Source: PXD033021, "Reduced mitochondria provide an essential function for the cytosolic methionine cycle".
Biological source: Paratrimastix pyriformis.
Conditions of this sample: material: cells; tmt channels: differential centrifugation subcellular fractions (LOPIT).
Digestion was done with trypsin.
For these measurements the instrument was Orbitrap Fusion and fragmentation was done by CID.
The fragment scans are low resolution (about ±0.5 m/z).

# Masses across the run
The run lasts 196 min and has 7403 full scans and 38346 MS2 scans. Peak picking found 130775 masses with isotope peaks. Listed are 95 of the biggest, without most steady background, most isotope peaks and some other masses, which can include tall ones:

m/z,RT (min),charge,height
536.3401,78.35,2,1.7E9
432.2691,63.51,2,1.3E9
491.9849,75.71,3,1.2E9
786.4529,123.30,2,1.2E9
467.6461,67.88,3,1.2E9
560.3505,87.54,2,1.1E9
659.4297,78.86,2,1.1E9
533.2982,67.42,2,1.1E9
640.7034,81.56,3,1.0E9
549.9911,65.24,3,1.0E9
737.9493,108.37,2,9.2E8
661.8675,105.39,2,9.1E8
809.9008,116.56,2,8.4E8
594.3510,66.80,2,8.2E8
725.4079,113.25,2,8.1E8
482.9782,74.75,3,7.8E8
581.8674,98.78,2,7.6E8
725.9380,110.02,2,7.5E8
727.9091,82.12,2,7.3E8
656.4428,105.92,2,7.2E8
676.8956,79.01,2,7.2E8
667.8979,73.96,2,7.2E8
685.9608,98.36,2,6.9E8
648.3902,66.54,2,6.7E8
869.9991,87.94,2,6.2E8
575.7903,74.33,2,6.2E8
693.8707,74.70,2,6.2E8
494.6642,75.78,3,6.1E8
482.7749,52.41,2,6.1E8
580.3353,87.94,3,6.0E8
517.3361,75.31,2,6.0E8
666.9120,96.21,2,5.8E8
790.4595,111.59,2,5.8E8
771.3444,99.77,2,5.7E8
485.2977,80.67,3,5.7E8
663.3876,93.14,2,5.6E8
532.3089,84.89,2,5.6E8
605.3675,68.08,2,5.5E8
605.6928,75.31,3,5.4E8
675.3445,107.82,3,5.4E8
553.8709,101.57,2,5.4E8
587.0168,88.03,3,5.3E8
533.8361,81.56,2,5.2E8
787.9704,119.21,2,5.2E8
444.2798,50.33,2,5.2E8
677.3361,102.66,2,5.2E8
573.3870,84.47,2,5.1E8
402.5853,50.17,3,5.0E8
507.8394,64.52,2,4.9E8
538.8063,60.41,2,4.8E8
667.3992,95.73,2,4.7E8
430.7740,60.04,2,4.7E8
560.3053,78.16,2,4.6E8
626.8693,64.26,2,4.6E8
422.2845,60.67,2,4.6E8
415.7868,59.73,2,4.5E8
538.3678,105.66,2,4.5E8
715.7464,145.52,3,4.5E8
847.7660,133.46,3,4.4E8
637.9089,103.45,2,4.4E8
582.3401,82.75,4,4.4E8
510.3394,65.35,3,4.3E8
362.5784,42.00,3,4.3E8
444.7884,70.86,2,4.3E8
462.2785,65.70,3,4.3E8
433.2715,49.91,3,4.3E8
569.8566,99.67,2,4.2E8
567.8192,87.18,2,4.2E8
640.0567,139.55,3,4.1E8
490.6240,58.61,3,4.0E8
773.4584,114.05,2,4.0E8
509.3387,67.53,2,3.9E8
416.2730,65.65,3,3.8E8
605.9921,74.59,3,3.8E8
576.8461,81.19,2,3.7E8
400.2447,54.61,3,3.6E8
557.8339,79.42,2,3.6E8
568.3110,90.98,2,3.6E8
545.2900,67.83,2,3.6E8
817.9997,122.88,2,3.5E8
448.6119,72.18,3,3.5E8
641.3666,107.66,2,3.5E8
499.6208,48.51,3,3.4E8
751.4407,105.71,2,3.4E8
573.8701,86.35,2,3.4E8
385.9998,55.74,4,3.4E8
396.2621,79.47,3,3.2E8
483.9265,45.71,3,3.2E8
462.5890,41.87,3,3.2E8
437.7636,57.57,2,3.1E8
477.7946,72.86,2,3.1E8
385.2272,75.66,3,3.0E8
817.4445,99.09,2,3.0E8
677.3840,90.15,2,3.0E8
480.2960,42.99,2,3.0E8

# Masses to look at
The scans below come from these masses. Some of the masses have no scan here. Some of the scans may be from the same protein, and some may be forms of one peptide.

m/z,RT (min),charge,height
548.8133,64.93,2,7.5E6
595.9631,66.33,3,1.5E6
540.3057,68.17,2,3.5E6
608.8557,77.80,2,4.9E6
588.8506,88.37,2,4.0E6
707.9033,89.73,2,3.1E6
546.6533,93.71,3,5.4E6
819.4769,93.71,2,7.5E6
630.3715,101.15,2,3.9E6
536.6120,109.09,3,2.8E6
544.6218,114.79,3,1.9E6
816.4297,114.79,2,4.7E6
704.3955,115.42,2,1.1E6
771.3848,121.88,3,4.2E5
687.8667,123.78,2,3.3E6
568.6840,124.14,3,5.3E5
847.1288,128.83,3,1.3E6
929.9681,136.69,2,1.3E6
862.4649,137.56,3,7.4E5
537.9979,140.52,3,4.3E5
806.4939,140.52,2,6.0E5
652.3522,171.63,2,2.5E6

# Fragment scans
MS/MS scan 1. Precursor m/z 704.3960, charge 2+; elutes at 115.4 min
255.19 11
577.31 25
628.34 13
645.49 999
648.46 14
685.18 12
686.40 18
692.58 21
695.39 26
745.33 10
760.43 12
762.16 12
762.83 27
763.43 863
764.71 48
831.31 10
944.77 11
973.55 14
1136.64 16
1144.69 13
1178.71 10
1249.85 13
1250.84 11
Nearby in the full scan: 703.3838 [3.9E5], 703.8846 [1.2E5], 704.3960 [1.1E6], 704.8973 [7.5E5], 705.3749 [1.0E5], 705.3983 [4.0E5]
Proposed sequence: [TMT6plex]-SFLADPLYPR
ID confidence: 99%
Fragment matches: 645.49: y5 | 763.43: b5 | 695.39: precursor-H2O²⁺ | 577.31: b3 | 1136.64: b8 | 973.55: b7

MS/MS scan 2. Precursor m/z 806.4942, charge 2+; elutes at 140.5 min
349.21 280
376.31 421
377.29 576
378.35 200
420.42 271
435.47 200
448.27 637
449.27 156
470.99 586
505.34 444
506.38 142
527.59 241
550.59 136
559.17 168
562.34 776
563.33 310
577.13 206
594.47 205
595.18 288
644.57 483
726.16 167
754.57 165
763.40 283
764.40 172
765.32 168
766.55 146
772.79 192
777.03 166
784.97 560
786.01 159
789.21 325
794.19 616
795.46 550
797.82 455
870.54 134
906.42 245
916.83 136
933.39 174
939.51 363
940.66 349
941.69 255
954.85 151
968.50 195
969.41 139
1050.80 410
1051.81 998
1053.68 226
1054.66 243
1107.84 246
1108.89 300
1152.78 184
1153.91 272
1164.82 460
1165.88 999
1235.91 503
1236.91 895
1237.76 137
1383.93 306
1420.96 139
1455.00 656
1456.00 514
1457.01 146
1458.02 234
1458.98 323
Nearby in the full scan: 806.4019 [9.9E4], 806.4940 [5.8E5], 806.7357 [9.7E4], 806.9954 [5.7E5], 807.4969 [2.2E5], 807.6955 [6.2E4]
Proposed sequence: [TMT6plex]-FAGGPPLALVATLR
ID confidence: 99%
Fragment matches: 562.34: b4 | 448.27: b2 | 377.29: b1 | 1235.91: y13 | 1164.82: y12 | 797.82: precursor-H2O²⁺ | 505.34: b3 | 1050.80: y10 | 563.33: b4 isotope | 349.21: a1 | 420.42: a2 | 1107.84: y11 | 1053.68: b9 | 378.35: b1 isotope | 1152.78: b10 | 449.27: b2 isotope | 506.38: b3 isotope

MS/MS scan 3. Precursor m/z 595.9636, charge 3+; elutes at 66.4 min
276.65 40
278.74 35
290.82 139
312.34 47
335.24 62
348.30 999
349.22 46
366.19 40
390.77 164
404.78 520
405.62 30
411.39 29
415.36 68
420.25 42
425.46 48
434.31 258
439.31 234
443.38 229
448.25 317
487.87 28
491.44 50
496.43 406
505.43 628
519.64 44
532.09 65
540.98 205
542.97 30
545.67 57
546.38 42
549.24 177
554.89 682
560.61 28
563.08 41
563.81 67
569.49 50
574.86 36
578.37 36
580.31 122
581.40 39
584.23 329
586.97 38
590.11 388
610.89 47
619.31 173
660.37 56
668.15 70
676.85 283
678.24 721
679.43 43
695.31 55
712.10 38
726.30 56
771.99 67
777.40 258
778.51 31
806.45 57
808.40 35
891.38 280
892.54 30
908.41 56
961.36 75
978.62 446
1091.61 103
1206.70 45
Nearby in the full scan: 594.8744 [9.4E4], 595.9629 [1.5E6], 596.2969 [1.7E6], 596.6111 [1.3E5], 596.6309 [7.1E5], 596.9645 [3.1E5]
Proposed sequence: [TMT6plex]-GGVHDLSNVEDVC[Carbamidomethyl]R
ID confidence: 99%
Fragment matches: 348.30: b5²⁺ | 678.24: y5 | 554.89: b9²⁺ | 505.43: b8²⁺ | 404.78: b6²⁺ | 978.62: y8 | 496.43: b8-H2O²⁺ | 590.11: precursor-H2O³⁺ | 448.25: b7²⁺ | 676.85: b11²⁺ | 891.38: y7 | 434.31: y3 | 777.40: y6 | 439.31: b7-H2O²⁺ | 443.38: b3 | 549.24: y4 | 619.31: b10²⁺ | 290.82: b4²⁺ | 580.31: b4 | 1091.61: y9 | 415.36: a3 | 335.24: y2 | 806.45: b13²⁺ | 660.37: y5-H2O | 695.31: b5 | 1206.70: y10 | 679.43: y5 isotope | 581.40: b4 isotope | 808.40: b6 | 778.51: y6 isotope | 892.54: y7 isotope

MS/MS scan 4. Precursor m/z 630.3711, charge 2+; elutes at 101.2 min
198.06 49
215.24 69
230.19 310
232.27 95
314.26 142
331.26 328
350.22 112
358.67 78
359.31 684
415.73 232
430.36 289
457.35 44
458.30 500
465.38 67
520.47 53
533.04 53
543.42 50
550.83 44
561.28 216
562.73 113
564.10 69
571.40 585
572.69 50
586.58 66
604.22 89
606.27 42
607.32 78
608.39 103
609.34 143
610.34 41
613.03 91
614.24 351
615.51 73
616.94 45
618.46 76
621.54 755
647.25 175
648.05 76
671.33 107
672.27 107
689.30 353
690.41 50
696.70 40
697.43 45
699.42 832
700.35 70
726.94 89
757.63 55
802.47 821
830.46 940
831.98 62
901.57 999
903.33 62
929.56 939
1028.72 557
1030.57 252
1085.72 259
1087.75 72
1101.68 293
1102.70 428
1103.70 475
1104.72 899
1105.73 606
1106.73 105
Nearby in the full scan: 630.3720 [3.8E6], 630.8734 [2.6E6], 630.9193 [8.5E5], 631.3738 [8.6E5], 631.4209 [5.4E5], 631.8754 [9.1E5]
Proposed sequence: [TMT6plex]-EVIQMVVGR
ID confidence: 99%
Fragment matches: 901.57: y8 | 830.46: b5 | 929.56: b6 | 699.42: b4 | 802.47: y7 | 621.54: precursor-H2O²⁺ | 359.31: b1 | 571.40: b3 | 1028.72: b7 | 458.30: b2 | 689.30: y6 | 331.26: y3 or a1 | 430.36: y4 or a2 | 1085.72: b8 | 561.28: y5 | 314.26: y3-NH3 | 232.27: y2 | 700.35: b4 isotope | 215.24: y2-NH3 | 543.42: a3 | 690.41: y6 isotope

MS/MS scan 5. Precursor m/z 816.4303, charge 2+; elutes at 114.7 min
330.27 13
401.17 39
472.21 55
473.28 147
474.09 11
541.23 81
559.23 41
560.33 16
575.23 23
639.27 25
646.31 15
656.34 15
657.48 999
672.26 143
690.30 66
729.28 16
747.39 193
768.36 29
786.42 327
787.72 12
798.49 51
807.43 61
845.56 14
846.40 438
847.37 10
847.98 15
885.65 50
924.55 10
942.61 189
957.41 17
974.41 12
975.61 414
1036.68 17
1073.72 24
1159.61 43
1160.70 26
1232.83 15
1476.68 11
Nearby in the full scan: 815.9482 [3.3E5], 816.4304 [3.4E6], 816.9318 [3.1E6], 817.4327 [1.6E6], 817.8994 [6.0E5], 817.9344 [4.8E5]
Proposed sequence: [Acetyl]-SSLAASMGVEPSPK[TMT6plex]
ID confidence: 99%
Fragment matches: 657.48: y4 | 846.40: b9 | 975.61: b10 | 786.42: y5 | 747.39: b8 | 942.61: y7 | 473.28: y2 | 672.26: b7-H2O | 541.23: b6-H2O | 690.30: b7 | 807.43: precursor-H2O²⁺ | 472.21: b5 | 885.65: y6 | 1159.61: b12 | 559.23: b6 | 401.17: b4 | 768.36: y5-H2O | 639.27: y4-H2O | 1073.72: y8 | 474.09: y2 isotope | 847.37: b9 isotope

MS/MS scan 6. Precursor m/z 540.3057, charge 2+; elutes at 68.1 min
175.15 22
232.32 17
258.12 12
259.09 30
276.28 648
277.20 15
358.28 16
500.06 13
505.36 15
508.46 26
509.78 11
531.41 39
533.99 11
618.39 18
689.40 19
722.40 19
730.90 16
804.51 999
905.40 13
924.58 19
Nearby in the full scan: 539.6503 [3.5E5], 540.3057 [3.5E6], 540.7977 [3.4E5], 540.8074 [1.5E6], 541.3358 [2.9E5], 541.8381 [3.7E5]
Proposed sequence: [TMT6plex]-QFLADTR
ID confidence: 99%
Fragment matches: 804.51: b5 | 276.28: y2 | 531.41: precursor-H2O²⁺ | 259.09: y2-NH3 | 175.15: y1 | 689.40: b4 | 618.39: b3 | 358.28: b1 | 505.36: b2

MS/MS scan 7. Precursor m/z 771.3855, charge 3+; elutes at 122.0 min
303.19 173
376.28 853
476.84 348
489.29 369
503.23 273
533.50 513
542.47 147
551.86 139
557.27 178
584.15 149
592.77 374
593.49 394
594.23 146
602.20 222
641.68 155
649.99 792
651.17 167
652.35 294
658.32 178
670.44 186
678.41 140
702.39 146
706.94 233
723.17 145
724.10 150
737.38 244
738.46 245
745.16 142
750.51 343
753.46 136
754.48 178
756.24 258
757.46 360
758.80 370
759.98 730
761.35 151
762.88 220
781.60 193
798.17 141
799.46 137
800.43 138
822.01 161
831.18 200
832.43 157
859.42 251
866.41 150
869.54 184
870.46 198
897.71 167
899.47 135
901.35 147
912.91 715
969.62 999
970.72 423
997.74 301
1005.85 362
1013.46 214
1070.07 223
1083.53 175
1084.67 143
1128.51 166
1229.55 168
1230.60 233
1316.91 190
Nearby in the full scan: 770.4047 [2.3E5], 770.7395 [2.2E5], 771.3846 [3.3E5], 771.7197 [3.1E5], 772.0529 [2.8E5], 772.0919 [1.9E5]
Proposed sequence: [TMT6plex]-VGGNIQATLTDFESM[Oxidation]EAQR
ID confidence: 99%
Fragment matches: 533.50: b9-H2O²⁺ | 592.77: b10²⁺ | 1005.85: b17²⁺ | 652.35: b5-H2O | 503.23: y4 | 737.38: y6 | 1013.46: y8 | 670.44: b5 | 869.54: b7 | 557.27: b4 | 1083.53: b9 | 303.19: y2 | 1229.55: y10 | 1128.51: y9 | 822.01: y14²⁺ | 724.10: b12²⁺ | 866.41: y7 | 542.47: b9²⁺ | 1084.67: b9 isotope

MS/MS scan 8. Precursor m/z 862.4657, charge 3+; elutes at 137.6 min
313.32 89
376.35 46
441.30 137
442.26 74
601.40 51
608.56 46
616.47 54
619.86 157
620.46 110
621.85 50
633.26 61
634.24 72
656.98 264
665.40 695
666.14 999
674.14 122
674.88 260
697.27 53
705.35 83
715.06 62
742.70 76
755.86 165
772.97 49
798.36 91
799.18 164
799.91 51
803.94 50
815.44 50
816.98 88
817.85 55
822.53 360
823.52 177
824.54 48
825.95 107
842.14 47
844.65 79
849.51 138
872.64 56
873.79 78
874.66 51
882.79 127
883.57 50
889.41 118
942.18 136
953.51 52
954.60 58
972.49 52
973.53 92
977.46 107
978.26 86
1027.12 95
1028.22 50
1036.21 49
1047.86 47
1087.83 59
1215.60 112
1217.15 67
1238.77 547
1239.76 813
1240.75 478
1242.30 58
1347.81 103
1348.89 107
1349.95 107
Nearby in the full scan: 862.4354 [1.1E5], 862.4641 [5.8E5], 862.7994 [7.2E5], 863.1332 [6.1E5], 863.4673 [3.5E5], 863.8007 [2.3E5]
Proposed sequence: unassigned

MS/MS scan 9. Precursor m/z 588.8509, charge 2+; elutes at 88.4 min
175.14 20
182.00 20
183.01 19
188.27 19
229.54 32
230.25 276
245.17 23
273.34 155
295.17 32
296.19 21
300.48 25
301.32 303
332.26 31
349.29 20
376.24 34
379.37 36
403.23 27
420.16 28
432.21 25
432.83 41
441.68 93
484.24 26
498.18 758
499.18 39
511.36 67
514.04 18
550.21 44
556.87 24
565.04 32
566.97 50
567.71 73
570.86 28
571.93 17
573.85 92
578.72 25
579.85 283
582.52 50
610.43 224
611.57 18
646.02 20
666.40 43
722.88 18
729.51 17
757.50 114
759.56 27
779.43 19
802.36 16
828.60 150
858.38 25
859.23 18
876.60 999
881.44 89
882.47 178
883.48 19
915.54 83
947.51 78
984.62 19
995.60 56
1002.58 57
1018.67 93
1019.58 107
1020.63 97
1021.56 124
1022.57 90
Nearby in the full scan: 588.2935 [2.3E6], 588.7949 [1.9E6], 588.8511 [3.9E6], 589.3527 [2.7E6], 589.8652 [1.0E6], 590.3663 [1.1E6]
Proposed sequence: [TMT6plex]-APLVFASSR
ID confidence: 99%
Fragment matches: 876.60: y8 | 301.32: b1 | 579.85: precursor-H2O²⁺ | 610.43: b4 | 273.34: a1 | 828.60: b6 | 757.50: b5 | 915.54: b7 | 511.36: b3 | 1002.58: b8 | 582.52: a4 | 550.21: y5-NH3 | 666.40: y6 | 332.26: y3-NH3 | 420.16: y4 | 403.23: y4-NH3 | 858.38: y8-H2O | 245.17: y2-NH3 | 175.14: y1 | 349.29: y3 | 611.57: b4 isotope | 859.23: y8-H2O isotope

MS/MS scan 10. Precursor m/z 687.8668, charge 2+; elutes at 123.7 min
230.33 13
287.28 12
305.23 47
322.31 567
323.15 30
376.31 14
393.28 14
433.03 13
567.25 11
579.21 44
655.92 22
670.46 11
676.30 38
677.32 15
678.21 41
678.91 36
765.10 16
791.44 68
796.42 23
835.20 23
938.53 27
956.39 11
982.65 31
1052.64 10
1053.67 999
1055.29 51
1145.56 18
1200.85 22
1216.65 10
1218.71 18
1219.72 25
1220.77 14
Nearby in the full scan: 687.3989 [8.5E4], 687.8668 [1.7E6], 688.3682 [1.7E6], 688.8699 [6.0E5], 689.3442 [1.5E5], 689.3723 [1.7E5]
Proposed sequence: [TMT6plex]-YGEVIFDFR
ID confidence: 99%
Fragment matches: 1053.67: b7 | 322.31: y2 | 791.44: b5 | 305.23: y2-NH3 | 579.21: b3 | 678.21: b4 | 678.91: precursor-H2O²⁺ | 982.65: y8 | 938.53: b6 | 796.42: y6 | 1200.85: b8

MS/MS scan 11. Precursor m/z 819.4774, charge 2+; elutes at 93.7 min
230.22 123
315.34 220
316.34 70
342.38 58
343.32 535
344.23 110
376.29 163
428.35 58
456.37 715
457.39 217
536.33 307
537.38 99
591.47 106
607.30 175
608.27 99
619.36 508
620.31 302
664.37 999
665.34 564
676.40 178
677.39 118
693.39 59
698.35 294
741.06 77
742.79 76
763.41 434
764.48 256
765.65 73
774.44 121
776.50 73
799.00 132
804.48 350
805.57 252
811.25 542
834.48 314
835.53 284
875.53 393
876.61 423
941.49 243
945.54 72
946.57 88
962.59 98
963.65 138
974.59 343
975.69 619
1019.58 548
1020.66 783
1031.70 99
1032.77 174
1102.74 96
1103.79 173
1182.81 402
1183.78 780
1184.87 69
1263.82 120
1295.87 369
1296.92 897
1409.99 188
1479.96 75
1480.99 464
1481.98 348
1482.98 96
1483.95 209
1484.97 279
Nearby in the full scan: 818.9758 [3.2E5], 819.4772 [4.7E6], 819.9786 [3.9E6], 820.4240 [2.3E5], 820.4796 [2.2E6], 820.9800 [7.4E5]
Proposed sequence: [TMT6plex]-ILYGQAVGAC[Carbamidomethyl]K[TMT6plex]
ID confidence: 99%
Fragment matches: 664.37: y4 | 456.37: b2 | 665.34: y4 isotope | 1019.58: y8 | 343.32: b1 | 619.36: b3 | 763.41: y5 | 1182.81: y9 | 875.53: b6 | 1295.87: y10 | 804.48: b5 | 974.59: b7 | 834.48: y6 | 536.33: y2 | 764.48: y5 isotope | 315.34: a1 | 457.39: b2 isotope | 676.40: b4 | 607.30: y3 | 376.29: y1 | 591.47: a3 | 537.38: y2 isotope | 1031.70: b8 | 962.59: y7 | 1102.74: b9 | 946.57: a7 | 776.50: a5 | 945.54: y7-NH3 | 428.35: a2

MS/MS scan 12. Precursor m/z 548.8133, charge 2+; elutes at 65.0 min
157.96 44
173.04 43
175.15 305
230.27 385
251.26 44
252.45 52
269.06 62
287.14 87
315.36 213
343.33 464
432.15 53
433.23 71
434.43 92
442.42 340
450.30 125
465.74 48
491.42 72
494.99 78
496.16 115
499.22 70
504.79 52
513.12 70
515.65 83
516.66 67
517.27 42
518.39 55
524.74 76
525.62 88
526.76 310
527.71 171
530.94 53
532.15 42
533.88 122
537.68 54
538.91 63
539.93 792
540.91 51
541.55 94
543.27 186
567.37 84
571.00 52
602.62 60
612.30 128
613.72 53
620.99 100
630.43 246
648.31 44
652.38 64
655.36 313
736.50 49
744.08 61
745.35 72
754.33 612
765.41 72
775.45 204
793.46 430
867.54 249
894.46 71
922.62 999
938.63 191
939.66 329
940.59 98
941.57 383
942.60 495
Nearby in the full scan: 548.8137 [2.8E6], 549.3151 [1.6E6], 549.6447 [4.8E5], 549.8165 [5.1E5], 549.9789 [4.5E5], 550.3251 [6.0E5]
Proposed sequence: [TMT6plex]-LVTSYER
ID confidence: 90%
Fragment matches: 922.62: b6 | 539.93: precursor-H2O²⁺ | 754.33: y6 | 343.33: b1 | 793.46: b5 | 442.42: b2 | 655.36: y5 | 175.15: y1 | 630.43: b4 | 315.36: a1 | 775.45: b5-H2O | 543.27: b3 | 450.30: y3-NH3 | 287.14: y2-NH3

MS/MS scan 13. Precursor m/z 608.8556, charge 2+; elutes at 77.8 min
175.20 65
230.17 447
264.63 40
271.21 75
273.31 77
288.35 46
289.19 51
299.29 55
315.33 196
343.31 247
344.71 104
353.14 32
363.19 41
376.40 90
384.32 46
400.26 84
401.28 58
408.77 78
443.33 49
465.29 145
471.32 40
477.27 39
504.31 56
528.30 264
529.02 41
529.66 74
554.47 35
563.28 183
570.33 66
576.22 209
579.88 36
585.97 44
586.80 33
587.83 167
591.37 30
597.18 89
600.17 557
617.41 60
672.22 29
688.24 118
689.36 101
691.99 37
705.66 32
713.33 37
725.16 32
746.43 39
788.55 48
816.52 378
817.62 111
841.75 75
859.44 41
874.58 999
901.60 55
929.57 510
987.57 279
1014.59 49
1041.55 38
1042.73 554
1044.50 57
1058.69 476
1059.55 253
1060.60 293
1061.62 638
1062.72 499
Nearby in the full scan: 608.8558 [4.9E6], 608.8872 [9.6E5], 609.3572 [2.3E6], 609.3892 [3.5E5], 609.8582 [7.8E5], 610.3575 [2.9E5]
Proposed sequence: [TMT6plex]-IGQC[Carbamidomethyl]QLLR
ID confidence: 99%
Fragment matches: 874.58: y7 | 600.17: precursor-H2O²⁺ | 1042.73: b7 | 929.57: b6 | 816.52: b5 | 528.30: b3 | 343.31: b1 | 315.33: a1 | 688.24: b4 | 400.26: b2 | 271.21: y2-NH3 | 175.20: y1 | 901.60: a6 | 384.32: y3-NH3 | 288.35: y2

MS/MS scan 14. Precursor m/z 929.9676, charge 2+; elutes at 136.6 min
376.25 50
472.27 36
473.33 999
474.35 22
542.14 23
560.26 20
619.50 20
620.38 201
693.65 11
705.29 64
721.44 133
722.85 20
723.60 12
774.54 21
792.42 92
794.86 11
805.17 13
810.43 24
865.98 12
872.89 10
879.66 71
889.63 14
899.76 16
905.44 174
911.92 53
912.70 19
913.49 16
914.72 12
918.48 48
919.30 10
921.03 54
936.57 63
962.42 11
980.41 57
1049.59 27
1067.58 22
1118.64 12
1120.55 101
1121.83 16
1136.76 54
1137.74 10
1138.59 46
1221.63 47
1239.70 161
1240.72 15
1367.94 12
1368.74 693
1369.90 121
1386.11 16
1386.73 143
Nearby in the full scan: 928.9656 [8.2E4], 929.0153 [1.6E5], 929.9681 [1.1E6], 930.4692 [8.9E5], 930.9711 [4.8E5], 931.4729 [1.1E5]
Proposed sequence: unassigned

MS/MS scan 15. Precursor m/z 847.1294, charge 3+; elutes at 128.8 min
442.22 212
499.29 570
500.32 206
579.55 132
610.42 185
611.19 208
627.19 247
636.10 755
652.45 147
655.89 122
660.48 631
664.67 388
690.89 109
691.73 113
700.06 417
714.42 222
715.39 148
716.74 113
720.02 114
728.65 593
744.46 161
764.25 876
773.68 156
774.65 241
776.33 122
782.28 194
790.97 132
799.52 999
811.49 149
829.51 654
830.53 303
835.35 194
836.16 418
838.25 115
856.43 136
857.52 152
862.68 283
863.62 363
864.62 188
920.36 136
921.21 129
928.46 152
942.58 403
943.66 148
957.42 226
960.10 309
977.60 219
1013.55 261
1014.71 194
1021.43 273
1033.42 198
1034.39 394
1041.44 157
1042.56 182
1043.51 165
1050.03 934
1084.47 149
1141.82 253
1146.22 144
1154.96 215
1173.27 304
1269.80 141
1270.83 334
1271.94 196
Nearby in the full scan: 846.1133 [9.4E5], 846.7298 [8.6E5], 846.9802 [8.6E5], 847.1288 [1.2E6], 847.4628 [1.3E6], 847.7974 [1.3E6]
Proposed sequence: [TMT6plex]-VSGGTLLADNLGAGAAIDSQGPLGR
ID confidence: 99%
Fragment matches: 799.52: b16²⁺ | 1050.03: b21²⁺ | 764.25: b15²⁺ | 829.51: y8 | 728.65: b14²⁺ | 499.29: y5 | 700.06: b13²⁺ | 942.58: y9 | 1034.39: y22²⁺ | 664.67: b12²⁺ | 1270.83: b11 | 830.53: y8 isotope | 1021.43: b20²⁺ | 1013.55: y10 | 1141.82: y12 | 957.42: b19²⁺ | 714.42: y7 | 1154.96: b23²⁺ | 442.22: y4 | 500.32: y5 isotope | 1271.94: b11 isotope | 1014.71: y10 isotope | 610.42: y6-NH3 | 744.46: b6 | 928.46: b8 | 857.52: b7 | 1084.47: y11 | 811.49: y8-H2O | 943.66: y9 isotope | 1269.80: y14 | 856.43: b17²⁺

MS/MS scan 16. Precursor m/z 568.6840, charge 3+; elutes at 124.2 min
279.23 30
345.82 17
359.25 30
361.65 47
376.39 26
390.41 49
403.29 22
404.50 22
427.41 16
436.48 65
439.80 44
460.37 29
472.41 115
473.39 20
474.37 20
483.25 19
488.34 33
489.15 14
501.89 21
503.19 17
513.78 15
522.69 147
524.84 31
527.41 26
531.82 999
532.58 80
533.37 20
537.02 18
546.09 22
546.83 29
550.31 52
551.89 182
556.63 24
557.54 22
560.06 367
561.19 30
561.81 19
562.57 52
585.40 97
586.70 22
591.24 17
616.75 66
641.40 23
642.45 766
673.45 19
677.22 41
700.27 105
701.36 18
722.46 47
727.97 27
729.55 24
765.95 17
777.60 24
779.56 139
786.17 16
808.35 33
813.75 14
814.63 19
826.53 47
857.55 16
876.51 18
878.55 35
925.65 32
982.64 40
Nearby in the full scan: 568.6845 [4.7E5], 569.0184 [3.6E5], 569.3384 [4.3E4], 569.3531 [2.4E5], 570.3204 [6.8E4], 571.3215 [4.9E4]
Proposed sequence: [TMT6plex]-LALDPSVGHLLLAR
ID confidence: 99%
Fragment matches: 531.82: y10²⁺ | 642.45: b4 | 560.06: b9²⁺ | 779.56: y7 | 472.41: y4 | 585.40: y5 | 390.41: y7²⁺ | 826.53: b6 | 439.80: y8²⁺ | 982.64: b8 | 878.55: y8 | 925.65: b7 | 359.25: y3 | 527.41: b3 | 473.39: y4 isotope

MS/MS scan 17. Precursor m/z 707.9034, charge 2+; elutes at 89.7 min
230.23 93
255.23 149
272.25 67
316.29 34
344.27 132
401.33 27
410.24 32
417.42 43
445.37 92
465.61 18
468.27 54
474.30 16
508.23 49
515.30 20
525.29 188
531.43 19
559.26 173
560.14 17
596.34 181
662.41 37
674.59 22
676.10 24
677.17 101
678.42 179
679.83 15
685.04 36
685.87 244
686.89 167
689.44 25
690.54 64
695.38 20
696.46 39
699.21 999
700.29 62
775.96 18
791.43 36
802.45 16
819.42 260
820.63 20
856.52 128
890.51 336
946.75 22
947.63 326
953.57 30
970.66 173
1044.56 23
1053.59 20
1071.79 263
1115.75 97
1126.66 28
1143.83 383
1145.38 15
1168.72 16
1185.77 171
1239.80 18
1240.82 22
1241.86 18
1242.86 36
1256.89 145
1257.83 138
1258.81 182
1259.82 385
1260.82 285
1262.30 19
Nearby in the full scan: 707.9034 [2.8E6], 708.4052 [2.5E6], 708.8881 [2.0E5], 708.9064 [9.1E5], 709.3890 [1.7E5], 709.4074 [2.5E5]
Proposed sequence: [TMT6plex]-NTNFLAGPVPR
ID confidence: 99%
Fragment matches: 699.21: precursor-H2O²⁺ | 1143.83: b9 | 890.51: b6 | 947.63: b7 | 1071.79: y10 | 819.42: b5 | 525.29: y5 | 596.34: y6 | 678.42: a4 | 559.26: b3 | 970.66: y9 | 255.23: y2-NH3 | 344.27: b1 | 856.52: y8 | 1115.75: a9 | 445.37: b2 | 272.25: y2 | 468.27: y4 | 508.23: y5-NH3 | 417.42: a2 | 791.43: a5 | 316.29: a1 | 953.57: y9-NH3 | 1126.66: b9-NH3 | 689.44: b4-NH3 | 1044.56: b8 | 1240.82: b10 | 1241.86: b10 isotope | 560.14: b3 isotope

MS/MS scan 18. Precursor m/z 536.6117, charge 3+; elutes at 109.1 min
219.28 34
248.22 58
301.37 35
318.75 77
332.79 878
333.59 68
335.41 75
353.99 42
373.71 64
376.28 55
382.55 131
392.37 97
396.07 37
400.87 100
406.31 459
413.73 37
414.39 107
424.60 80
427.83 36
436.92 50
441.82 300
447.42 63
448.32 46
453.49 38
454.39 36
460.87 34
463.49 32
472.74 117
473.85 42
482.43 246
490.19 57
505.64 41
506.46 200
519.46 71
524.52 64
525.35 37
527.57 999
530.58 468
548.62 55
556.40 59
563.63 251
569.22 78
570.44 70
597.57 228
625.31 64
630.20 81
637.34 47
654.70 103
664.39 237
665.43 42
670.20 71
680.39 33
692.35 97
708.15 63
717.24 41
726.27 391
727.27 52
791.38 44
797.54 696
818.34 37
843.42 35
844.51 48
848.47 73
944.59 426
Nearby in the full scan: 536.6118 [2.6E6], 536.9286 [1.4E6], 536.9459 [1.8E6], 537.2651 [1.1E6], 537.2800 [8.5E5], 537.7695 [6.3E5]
Proposed sequence: [TMT6plex]-ALLHFAEDFC[Carbamidomethyl]R
ID confidence: 99%
Fragment matches: 527.57: b3 | 332.79: b4²⁺ | 797.54: y6 | 406.31: b5²⁺ | 944.59: y7 | 726.27: y5 | 441.82: b6²⁺ | 482.43: y3 | 664.39: b4 | 597.57: y4 | 506.46: b7²⁺ | 472.74: y7²⁺ | 414.39: b2 | 654.70: y10²⁺ | 335.41: y2 | 727.27: y5 isotope | 665.43: b4 isotope | 301.37: b1

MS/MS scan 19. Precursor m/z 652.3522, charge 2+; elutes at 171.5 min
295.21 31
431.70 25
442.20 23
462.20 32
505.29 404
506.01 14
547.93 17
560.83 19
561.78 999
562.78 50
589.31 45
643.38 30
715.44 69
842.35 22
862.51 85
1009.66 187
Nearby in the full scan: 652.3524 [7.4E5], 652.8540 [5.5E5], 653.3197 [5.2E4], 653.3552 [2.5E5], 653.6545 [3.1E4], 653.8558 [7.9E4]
Proposed sequence: [TMT6plex]-TMPGVFFIY
ID confidence: 99%
Fragment matches: 1009.66: b7 | 862.51: b6 | 715.44: b5 | 589.31: y4 | 462.20: b2 | 295.21: y2 | 643.38: precursor-H2O²⁺ | 442.20: y3 | 842.35: y7

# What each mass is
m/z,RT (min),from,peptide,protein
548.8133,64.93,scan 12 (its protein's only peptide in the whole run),[TMT6plex]-LVTSYER,Metallo-beta-lactamase domain-containing protein (A0ABQ8UBB7) (rests on one peptide)
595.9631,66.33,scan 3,[TMT6plex]-GGVHDLSNVEDVC[Carbamidomethyl]R,WASH complex subunit 5 (A0ABQ8UDC0)
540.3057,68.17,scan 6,[TMT6plex]-QFLADTR,WASH complex subunit 5 (A0ABQ8UDC0)
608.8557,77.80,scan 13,[TMT6plex]-IGQC[Carbamidomethyl]QLLR,WASH complex subunit 5 (A0ABQ8UDC0)
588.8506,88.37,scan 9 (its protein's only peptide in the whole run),[TMT6plex]-APLVFASSR,Septum-promoting GTP-binding protein 1 (A0ABQ8UVF3) (rests on one peptide)
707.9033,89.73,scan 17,[TMT6plex]-NTNFLAGPVPR,WASH complex subunit 5 (A0ABQ8UDC0)
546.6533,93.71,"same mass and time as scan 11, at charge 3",[TMT6plex]-ILYGQAVGAC[Carbamidomethyl]K[TMT6plex],Endoplasmic reticulum-Golgi intermediate compartment protein 3 (A0ABQ8UZP4)
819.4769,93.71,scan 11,[TMT6plex]-ILYGQAVGAC[Carbamidomethyl]K[TMT6plex],Endoplasmic reticulum-Golgi intermediate compartment protein 3 (A0ABQ8UZP4)
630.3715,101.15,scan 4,[TMT6plex]-EVIQMVVGR,WASH complex subunit 5 (A0ABQ8UDC0)
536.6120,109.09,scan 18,[TMT6plex]-ALLHFAEDFC[Carbamidomethyl]R,WASH complex subunit 5 (A0ABQ8UDC0)
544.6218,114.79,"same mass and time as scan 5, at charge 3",[Acetyl]-SSLAASMGVEPSPK[TMT6plex],Endoplasmic reticulum-Golgi intermediate compartment protein 3 (A0ABQ8UZP4)
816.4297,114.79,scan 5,[Acetyl]-SSLAASMGVEPSPK[TMT6plex],Endoplasmic reticulum-Golgi intermediate compartment protein 3 (A0ABQ8UZP4)
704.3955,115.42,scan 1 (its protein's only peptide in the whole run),[TMT6plex]-SFLADPLYPR,Uncharacterized protein (A0ABQ8ULL4) (rests on one peptide)
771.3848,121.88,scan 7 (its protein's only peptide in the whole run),[TMT6plex]-VGGNIQATLTDFESM[Oxidation]EAQR,Phospholipase D3 (A0ABQ8U7I6) (rests on one peptide)
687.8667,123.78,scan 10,[TMT6plex]-YGEVIFDFR,WASH complex subunit 5 (A0ABQ8UDC0)
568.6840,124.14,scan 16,[TMT6plex]-LALDPSVGHLLLAR,WASH complex subunit 5 (A0ABQ8UDC0)
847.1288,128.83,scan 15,[TMT6plex]-VSGGTLLADNLGAGAAIDSQGPLGR,Protein kinase domain-containing protein (A0ABQ8UN18)
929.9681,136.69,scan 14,unlabelled,-
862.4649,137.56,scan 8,unlabelled,-
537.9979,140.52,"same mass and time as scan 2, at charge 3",[TMT6plex]-FAGGPPLALVATLR,Protein kinase domain-containing protein (A0ABQ8UN18)
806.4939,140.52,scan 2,[TMT6plex]-FAGGPPLALVATLR,Protein kinase domain-containing protein (A0ABQ8UN18)
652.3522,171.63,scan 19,[TMT6plex]-TMPGVFFIY,Endoplasmic reticulum-Golgi intermediate compartment protein 3 (A0ABQ8UZP4)

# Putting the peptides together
- Scans 2 and 15: 2 peptides of Protein kinase domain-containing protein (PAPYR_3207, A0ABQ8UN18). These scans cover residues 202-226 and 586-599 of its 781 residues.
- Scans 3, 4, 6, 10, 13, 16, 17 and 18: 8 peptides of WASH complex subunit 5 (PAPYR_7328, A0ABQ8UDC0). These scans cover residues 50-58, 173-186, 190-200, 218-226, 510-516, 994-1001, 1099-1112 and 1180-1190 of its 1213 residues.
- Scans 5, 11 and 19: 3 peptides of Endoplasmic reticulum-Golgi intermediate compartment protein 3 (PAPYR_286, A0ABQ8UZP4). These scans cover residues 2-15, 293-303 and 341-349 of its 407 residues.